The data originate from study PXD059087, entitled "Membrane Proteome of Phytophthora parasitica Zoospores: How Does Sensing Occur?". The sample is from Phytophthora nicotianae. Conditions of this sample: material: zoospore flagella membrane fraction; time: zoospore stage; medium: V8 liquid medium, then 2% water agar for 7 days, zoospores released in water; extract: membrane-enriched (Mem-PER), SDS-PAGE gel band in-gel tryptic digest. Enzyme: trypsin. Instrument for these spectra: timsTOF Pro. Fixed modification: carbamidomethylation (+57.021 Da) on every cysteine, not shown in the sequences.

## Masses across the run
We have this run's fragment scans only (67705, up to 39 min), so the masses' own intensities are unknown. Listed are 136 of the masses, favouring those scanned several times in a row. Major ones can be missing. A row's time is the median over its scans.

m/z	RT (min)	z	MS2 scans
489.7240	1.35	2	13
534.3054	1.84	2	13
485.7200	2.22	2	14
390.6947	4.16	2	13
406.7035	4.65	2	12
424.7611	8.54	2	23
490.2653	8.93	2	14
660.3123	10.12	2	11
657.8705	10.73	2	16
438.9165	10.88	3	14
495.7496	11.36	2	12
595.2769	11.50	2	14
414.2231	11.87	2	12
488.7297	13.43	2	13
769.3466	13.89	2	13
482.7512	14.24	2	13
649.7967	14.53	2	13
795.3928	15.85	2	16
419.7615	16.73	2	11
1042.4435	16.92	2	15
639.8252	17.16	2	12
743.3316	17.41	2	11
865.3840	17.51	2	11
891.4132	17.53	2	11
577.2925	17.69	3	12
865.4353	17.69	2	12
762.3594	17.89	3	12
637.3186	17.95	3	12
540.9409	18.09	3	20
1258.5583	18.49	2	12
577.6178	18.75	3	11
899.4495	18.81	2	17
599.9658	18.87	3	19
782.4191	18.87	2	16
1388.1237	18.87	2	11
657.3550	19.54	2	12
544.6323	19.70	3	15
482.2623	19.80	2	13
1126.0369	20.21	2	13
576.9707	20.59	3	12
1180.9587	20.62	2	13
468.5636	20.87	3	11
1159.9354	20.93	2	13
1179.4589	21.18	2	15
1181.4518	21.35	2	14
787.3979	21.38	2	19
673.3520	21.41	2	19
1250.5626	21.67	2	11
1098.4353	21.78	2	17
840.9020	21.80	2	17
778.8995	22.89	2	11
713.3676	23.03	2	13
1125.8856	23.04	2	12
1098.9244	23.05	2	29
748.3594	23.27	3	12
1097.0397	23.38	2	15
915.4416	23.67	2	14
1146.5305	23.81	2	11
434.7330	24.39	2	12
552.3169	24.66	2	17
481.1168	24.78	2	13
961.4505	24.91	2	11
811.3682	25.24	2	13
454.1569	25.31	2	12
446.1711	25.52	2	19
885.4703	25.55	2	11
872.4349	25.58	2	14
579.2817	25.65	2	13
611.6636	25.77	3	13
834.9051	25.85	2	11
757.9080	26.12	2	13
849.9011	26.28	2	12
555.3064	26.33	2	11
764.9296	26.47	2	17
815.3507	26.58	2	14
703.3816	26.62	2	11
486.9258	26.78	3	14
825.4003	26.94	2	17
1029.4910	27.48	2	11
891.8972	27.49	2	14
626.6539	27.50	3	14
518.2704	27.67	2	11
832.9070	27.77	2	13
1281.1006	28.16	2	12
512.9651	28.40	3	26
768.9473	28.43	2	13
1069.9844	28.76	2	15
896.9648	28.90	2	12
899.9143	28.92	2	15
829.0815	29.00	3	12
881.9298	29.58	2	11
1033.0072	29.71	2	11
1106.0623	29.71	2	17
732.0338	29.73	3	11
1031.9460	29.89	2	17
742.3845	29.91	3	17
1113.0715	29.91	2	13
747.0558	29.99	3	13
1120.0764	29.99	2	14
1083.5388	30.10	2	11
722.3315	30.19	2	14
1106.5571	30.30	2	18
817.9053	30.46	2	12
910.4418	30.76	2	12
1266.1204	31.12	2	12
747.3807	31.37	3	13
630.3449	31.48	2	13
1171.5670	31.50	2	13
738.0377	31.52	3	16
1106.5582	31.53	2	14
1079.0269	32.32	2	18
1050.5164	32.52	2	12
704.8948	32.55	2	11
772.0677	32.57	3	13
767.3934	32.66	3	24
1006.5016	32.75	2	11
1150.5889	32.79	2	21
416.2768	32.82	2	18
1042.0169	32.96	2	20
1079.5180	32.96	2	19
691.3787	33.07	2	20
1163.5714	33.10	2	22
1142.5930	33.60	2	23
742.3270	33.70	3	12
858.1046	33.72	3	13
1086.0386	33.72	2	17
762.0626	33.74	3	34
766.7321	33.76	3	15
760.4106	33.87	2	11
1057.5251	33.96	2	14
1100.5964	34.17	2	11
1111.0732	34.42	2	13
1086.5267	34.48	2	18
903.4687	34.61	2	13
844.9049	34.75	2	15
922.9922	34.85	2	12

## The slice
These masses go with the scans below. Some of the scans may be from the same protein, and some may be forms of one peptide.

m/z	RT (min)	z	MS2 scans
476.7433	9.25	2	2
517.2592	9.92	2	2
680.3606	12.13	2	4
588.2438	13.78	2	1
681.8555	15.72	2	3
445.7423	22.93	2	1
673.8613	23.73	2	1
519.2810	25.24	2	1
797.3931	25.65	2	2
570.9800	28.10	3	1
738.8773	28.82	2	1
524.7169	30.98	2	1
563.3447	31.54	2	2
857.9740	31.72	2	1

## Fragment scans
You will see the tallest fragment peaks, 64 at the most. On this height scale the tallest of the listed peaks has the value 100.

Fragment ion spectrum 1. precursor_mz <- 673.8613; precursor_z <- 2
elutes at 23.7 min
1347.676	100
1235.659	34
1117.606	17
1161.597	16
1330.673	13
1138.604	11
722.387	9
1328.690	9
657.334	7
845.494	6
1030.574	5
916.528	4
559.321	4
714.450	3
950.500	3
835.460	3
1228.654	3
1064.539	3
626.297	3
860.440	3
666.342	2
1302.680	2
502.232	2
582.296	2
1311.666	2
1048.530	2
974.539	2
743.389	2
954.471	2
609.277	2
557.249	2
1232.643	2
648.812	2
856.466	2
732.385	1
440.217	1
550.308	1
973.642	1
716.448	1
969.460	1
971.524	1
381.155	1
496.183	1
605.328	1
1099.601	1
Annotation:
1117.61	y10
845.49	y7
1030.57	y9
916.53	y8
714.45	y6
502.23	b5
550.31	y10-H2O++
1099.60	y10-H2O
First choice: TQSNAMNLQVLK - fairly high
Probably mixed in: WPNDIYANQVK [z=2] - y5 559.32, b5 626.30, y6 722.39, y8 950.50, y9 1064.54, y10 1161.60

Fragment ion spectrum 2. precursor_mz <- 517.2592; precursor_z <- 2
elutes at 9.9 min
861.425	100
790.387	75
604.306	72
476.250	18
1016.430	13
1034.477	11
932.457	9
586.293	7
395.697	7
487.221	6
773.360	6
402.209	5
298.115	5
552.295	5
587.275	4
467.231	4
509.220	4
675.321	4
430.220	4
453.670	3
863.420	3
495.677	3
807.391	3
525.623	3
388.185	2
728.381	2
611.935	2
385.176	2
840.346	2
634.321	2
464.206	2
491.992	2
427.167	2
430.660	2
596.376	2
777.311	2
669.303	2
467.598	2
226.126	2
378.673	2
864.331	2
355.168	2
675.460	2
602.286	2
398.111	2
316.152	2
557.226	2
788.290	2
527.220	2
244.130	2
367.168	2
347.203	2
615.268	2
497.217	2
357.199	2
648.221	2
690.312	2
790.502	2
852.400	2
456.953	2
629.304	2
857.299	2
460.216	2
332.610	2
Annotation:
861.43	y7
790.39	y6
604.31	y5
476.25	y4
932.46	y8
586.29	y5-H2O
395.70	y6++
773.36	y6-NH3
587.28	y5-NH3
669.30	b6-H2O
244.13	b3
347.20	y3
First choice: TAAWQETAR - high

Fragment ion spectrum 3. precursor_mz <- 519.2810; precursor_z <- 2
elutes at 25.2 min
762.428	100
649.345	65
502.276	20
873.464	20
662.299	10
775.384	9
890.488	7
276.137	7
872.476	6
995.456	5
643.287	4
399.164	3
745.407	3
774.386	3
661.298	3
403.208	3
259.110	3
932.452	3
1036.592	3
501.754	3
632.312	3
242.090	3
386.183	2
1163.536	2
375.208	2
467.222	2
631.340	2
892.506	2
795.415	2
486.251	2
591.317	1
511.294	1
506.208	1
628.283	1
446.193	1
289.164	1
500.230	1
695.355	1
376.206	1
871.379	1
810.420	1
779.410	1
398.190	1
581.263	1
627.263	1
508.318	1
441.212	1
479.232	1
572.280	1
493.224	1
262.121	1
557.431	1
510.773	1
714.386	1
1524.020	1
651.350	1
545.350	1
Annotation:
762.43	y6
649.35	y5
502.28	y4
873.46	y7-NH3
890.49	y7
276.14	b2
745.41	y6-NH3
403.21	y3
259.11	b2-NH3
632.31	y5-NH3
386.18	y3-NH3
289.16	y2
510.77	p-NH3++
First choice: FQIFVNNR - high
Probably mixed in: NFLYVGDAH [z=2] - b2 262.12, b3 375.21, y4 399.16, y6 661.30, y7 774.39

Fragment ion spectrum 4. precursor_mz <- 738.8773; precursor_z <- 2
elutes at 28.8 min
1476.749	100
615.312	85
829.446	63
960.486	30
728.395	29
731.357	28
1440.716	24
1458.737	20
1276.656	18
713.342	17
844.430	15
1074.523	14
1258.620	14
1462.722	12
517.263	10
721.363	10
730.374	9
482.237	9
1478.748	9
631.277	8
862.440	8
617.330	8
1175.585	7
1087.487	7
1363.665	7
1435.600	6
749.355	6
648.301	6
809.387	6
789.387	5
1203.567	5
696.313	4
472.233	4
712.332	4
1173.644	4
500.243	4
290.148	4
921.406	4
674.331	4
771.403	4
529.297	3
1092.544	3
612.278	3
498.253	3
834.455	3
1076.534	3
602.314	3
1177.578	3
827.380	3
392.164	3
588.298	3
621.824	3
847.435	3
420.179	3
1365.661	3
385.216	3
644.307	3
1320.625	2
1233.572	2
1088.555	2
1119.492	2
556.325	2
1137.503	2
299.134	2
Annotation:
1476.75	p
615.31	y5
829.45	y7
960.49	y8
728.40	y6
731.36	b7-H2O
844.43	b8-H2O
1074.52	y9
1258.62	y11-H2O
517.26	b5
721.36	a7
730.37	p-NH3++
631.28	b6-NH3
862.44	b8
1175.59	y10
1363.67	y12
749.36	b7
648.30	b6
472.23	y8-NH3++
500.24	b5-NH3
290.15	y2
588.30	y10++
385.22	b4-H2O
First choice: LSTTNMTLPLDDR - high

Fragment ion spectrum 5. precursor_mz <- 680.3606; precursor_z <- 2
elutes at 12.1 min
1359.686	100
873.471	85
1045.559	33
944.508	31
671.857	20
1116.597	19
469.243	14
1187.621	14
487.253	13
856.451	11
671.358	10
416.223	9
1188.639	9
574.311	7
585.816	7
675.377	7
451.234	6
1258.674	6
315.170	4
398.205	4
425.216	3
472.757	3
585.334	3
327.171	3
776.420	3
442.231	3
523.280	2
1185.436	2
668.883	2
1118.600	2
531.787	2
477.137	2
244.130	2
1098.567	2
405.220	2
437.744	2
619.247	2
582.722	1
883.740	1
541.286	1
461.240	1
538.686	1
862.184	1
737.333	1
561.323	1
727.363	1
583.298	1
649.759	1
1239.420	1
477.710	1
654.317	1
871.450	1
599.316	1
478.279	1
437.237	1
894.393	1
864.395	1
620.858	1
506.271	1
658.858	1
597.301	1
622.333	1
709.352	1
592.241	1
Annotation:
873.47	y8
1045.56	y10
944.51	y9
671.86	p-NH3++
1116.60	y11
469.24	b6-H2O
1187.62	y12
487.25	b6
856.45	y8-NH3
671.36	p-H2O++
574.31	y5
675.38	y6
1258.67	y13
315.17	b4
398.21	b5-H2O
472.76	y9++
776.42	y7
523.28	y10++
244.13	b3
1098.57	y11-H2O
461.24	y4
437.24	y8++
First choice: TAAATAPTTIENAK - high

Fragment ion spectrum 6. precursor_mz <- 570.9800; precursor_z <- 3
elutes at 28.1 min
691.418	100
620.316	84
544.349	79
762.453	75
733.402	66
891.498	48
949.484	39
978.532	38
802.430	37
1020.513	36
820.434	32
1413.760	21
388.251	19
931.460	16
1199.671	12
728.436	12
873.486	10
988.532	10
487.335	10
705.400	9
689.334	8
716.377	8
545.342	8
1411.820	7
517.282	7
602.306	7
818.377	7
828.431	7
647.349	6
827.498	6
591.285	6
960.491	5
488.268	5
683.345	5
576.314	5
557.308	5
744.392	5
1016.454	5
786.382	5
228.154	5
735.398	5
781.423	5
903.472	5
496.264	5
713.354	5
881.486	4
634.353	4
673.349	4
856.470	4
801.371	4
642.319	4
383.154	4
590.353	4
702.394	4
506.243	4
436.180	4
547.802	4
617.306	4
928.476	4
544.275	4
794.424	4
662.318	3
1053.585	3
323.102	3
Annotation:
691.42	y7
620.32	b6
544.35	y6
762.45	y8
733.40	b7
891.50	y9
949.48	b9
978.53	y10
802.43	b8-H2O
1020.51	b10
820.43	b8
388.25	y4
931.46	b9-H2O
873.49	y9-H2O
716.38	b7-NH3
602.31	b6-H2O
488.27	b5-H2O
702.39	y14++
First choice: GIHPTNISEAFGVAAVK - high

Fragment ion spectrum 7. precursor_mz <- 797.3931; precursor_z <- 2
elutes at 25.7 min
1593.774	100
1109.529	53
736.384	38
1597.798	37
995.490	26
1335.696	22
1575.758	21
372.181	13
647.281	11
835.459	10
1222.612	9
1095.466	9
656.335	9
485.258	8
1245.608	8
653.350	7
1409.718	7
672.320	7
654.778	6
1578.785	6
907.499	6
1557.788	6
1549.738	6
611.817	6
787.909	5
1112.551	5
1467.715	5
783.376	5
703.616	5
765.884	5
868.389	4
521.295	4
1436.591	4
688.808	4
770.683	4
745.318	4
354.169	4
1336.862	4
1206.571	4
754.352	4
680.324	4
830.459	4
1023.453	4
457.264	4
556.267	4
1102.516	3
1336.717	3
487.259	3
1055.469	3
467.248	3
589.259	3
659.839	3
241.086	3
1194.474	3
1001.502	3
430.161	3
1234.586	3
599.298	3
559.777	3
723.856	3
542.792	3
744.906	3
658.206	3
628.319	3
Annotation:
1593.77	p
1109.53	y10
736.38	y7
995.49	y9
1335.70	y12
372.18	b3
835.46	y8
1222.61	y11
485.26	b4
611.82	y11++
521.30	y5
354.17	b3-H2O
457.26	a4
1055.47	b9-H2O
467.25	b4-H2O
659.84	y12-NH3++
241.09	b2-H2O
599.30	b5
723.86	y13-H2O++
First choice: EELINCVNTSLSSK - high

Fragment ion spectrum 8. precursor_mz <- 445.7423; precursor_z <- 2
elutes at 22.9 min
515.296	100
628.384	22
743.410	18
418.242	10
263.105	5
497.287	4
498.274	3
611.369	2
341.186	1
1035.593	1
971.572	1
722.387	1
Annotation:
515.30	y5
628.38	y6
743.41	y7
418.24	y4
263.11	b2
497.29	y5-H2O
498.27	y5-NH3
341.19	PGSV internal
First choice: FDIPGSVR - high

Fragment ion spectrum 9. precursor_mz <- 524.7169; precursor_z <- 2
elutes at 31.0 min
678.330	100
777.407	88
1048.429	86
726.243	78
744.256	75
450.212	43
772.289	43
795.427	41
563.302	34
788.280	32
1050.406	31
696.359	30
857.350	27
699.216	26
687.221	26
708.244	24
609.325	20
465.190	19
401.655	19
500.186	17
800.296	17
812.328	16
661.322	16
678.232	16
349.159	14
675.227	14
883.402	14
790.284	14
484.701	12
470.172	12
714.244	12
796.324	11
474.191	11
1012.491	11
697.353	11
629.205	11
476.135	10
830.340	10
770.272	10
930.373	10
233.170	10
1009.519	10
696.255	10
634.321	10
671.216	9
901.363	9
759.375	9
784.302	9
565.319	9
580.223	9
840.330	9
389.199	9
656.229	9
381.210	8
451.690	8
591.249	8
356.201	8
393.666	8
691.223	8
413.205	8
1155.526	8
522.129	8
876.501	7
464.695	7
Annotation: -
First choice: no peptide assigned

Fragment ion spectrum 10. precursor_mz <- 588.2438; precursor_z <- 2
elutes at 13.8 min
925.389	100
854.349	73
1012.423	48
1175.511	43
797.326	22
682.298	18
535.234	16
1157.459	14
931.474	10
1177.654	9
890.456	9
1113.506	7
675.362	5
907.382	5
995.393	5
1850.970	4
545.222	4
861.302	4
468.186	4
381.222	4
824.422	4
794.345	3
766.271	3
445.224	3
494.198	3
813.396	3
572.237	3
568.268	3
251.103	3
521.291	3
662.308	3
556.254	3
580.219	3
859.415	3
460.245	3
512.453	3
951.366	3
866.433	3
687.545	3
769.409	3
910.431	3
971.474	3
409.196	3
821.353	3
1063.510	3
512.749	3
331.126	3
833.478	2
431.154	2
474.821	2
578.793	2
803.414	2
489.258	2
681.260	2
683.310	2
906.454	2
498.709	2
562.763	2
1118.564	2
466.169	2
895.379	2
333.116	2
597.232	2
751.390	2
Annotation:
925.39	y8
854.35	y7
1012.42	y9
797.33	y6
682.30	y5
535.23	y4
907.38	y8-H2O
995.39	y9-NH3
494.20	b5
251.10	b2
331.13	SAGD internal
First choice: YSAGDFCEAR - high

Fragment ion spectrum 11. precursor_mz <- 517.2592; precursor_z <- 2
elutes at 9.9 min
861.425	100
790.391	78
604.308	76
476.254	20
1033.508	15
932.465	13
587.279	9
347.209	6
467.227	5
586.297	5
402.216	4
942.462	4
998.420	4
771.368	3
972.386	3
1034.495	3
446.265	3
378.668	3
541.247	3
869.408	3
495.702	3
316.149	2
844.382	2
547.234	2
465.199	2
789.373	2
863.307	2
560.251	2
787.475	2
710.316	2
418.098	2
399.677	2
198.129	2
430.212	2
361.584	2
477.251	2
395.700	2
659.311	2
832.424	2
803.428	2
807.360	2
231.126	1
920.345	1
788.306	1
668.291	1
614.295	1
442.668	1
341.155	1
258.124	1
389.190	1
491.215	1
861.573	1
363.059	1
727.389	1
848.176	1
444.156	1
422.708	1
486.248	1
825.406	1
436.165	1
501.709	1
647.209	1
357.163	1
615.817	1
Same precursor as scan 2 and at about the same time. Shared peaks include that scan's y3, y4, y5, y6, y6++, y7 and y8.
Annotation:
861.43	y7
790.39	y6
604.31	y5
476.25	y4
1033.51	p
932.47	y8
587.28	y5-NH3
347.21	y3
586.30	y5-H2O
402.22	a4
541.25	b5-NH3
430.21	b4
395.70	y6++
258.12	AW internal
422.71	y7-NH3++
First choice: TAAWQETAR - high

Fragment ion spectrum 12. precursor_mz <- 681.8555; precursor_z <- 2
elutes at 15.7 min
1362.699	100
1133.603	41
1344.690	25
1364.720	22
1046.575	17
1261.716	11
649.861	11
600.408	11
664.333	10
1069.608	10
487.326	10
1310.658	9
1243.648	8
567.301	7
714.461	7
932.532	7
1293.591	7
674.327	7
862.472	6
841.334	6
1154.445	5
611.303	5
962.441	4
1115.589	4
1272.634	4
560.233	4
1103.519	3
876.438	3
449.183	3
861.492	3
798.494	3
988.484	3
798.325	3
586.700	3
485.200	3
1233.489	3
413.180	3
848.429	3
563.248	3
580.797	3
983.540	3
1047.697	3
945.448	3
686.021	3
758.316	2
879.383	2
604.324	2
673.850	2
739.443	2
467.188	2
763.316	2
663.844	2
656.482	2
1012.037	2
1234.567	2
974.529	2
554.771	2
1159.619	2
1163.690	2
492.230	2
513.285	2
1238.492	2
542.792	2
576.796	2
Against scan 1, this peptide measures about 15.99 Da heavier. The peaks in common include scan 1's y6. Moved by the same mass: scan 1's y7 to 861.49, y8 to 932.53, y9 to 1046.58, y10 to 1133.60.
Annotation:
1133.60	y10
1046.58	y9
649.86	p-CH4SO++
600.41	y5
1069.61	y10-CH4SO
487.33	y4
1243.65	y11-H2O
567.30	y10++
714.46	y6
932.53	y8
1115.59	y10-H2O
1103.52	b10
861.49	y7
485.20	b5-NH3
413.18	b4-H2O
763.32	b7
First choice: TQSNAM(ox)NLQVLK - high

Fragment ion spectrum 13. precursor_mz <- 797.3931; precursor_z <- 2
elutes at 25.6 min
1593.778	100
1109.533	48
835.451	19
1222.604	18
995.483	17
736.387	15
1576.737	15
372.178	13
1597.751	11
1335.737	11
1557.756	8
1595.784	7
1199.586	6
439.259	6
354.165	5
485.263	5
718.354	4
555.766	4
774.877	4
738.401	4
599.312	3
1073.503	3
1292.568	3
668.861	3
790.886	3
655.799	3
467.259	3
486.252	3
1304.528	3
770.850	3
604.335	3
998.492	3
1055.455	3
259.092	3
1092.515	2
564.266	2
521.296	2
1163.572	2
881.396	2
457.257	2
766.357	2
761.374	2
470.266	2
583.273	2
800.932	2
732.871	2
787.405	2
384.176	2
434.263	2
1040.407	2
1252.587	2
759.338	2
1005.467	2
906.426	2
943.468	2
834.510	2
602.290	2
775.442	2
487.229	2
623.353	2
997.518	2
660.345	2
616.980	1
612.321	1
The same precursor as scan 7 and at about the same time. The peaks in common include scan 7's b4, b5, y5, y7, y8, y9, y10 and y11.
Annotation:
1593.78	p
1109.53	y10
835.45	y8
1222.60	y11
995.48	y9
736.39	y7
372.18	b3
354.17	b3-H2O
485.26	b4
599.31	b5
1073.50	b9
467.26	b4-H2O
604.34	y6-H2O
259.09	b2
1092.52	y10-NH3
521.30	y5
470.27	ELIN internal
732.87	y13++
434.26	y4
759.34	b6
First choice: EELINCVNTSLSSK - high

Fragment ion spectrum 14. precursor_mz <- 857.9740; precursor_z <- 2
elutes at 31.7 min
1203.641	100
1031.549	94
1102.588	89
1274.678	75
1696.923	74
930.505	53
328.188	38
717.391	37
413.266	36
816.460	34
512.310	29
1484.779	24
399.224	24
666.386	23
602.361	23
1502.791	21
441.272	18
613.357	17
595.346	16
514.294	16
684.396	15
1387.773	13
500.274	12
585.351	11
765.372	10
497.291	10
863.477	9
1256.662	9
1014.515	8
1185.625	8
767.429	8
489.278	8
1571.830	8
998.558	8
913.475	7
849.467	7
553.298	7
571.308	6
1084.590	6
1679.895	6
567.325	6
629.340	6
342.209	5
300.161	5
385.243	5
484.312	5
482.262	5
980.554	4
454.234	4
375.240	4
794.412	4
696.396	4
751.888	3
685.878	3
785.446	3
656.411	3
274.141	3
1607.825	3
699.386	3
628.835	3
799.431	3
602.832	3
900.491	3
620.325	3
Annotation:
1203.64	y11
1031.55	y9
1102.59	y10
1274.68	y12
930.51	y8
328.19	b3
717.39	y6
816.46	y7
512.31	b5
1484.78	y14-H2O
666.39	b7-H2O
602.36	y5
1502.79	y14
441.27	b4
613.36	b6
595.35	b6-H2O
684.40	b7
1387.77	y13
1256.66	y12-H2O
1014.52	y9-NH3
1185.63	y11-H2O
767.43	b8-H2O
489.28	y4
998.56	b10
913.48	y8-NH3
849.47	p-NH3++
1084.59	y10-H2O
484.31	a5
980.55	b10-H2O
375.24	y3
751.89	y14++
685.88	y13-NH3++
785.45	b8
274.14	TAT internal
699.39	y6-H2O
628.84	y12-H2O++
799.43	y7-NH3
First choice: VIDIATATNVDLNTVR - high

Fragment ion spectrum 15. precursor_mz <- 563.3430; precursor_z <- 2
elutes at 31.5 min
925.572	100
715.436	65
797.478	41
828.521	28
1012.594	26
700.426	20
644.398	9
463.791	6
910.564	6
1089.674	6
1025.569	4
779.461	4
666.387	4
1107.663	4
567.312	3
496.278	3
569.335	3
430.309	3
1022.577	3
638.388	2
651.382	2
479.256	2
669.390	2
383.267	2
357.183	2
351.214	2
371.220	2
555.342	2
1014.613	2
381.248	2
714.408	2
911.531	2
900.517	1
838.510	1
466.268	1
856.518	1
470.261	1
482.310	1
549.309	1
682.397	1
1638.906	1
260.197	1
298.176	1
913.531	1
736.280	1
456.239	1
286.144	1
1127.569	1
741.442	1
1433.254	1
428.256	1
Annotation:
925.57	y9
715.44	y7
828.52	y8
644.40	y6
567.31	PIAVDA internal
496.28	PIAVD internal
381.25	PIAV internal
260.20	y2
298.18	b3
First choice: LSPIAVDAVLK - fairly high

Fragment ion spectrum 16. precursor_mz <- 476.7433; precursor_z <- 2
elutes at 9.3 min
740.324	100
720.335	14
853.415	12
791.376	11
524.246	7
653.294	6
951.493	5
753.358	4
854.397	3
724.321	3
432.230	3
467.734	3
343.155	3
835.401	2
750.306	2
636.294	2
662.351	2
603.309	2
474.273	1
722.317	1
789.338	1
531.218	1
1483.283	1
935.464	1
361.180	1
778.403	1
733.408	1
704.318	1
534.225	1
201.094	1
Annotation:
740.32	y6
853.42	y7
524.25	y4
653.29	y5
467.73	p-H2O++
835.40	y7-H2O
722.32	y6-H2O
361.18	y3
First choice: VISEYADR - high

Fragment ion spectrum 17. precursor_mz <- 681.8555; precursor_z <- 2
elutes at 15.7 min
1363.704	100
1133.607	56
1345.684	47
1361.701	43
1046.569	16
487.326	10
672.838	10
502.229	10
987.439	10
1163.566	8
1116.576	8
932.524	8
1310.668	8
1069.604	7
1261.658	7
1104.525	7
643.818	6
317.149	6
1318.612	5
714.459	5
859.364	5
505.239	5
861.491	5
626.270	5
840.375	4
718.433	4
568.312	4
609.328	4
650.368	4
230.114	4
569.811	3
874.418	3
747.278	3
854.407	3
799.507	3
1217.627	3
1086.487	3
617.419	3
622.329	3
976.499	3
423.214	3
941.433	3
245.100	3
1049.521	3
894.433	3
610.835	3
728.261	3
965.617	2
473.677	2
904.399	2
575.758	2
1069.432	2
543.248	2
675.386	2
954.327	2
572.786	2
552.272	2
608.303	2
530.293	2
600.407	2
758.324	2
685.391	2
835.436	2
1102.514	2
The same precursor as scan 12 and at about the same time. Shared peaks include that scan's y4, y5, y6, y7, y8, y9 and y10.
Annotation:
1133.61	y10
1046.57	y9
487.33	y4
502.23	b5
987.44	b9-NH3
1116.58	y10-NH3
932.52	y8
1069.60	y10-CH4SO
1261.66	y11
317.15	b3
714.46	y6
859.36	b8-NH3
861.49	y7
230.11	b2
1086.49	b10-NH3
622.33	y11-H2O++
600.41	y5
First choice: TQSNAM(ox)NLQVLK - high

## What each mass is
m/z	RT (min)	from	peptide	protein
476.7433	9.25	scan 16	VISEYADR	T-complex protein 1 subunit delta (W2HWA4)
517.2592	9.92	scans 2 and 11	TAAWQETAR	Uncharacterized protein (A0A0W8BWL3)
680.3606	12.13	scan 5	TAAATAPTTIENAK	T-complex protein 1 subunit delta (W2HWA4)
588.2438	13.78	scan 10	YSAGDFCEAR	alpha-1,2-Mannosidase (W2HVA2)
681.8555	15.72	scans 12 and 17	TQSNAM(ox)NLQVLK	NTH1
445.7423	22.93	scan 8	FDIPGSVR	Uncharacterized protein (A0A0W8BWL3)
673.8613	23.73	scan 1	TQSNAMNLQVLK	NTH1
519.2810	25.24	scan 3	FQIFVNNR	NTH1
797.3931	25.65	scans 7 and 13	EELINCVNTSLSSK	T-complex protein 1 subunit delta (W2HWA4)
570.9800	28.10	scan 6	GIHPTNISEAFGVAAVK	T-complex protein 1 subunit delta (W2HWA4)
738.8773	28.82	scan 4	LSTTNMTLPLDDR	NTH1
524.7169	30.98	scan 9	unknown	-
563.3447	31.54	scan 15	LSPIAVDAVLK	T-complex protein 1 subunit delta (W2HWA4)
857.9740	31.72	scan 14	VIDIATATNVDLNTVR	T-complex protein 1 subunit delta (W2HWA4)

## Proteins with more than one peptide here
- Scans 1, 3, 4, 12 and 17: 3 peptides of Endonuclease III homolog (NTH1, A0A0W8D4Q0). These scans cover residues 11-22 and 72-92 of its 591 residues.
- Scans 2, 8 and 11: 2 peptides of Uncharacterized protein (AM587_10012821, A0A0W8BWL3). These scans cover residues 157-164 and 168-176 of its 203 residues.
- Scans 5, 6, 7, 13, 14, 15 and 16: 6 peptides of T-complex protein 1 subunit delta (AM587_10005377, W2HWA4). These scans cover residues 118-134, 152-200 and 227-240 of its 533 residues.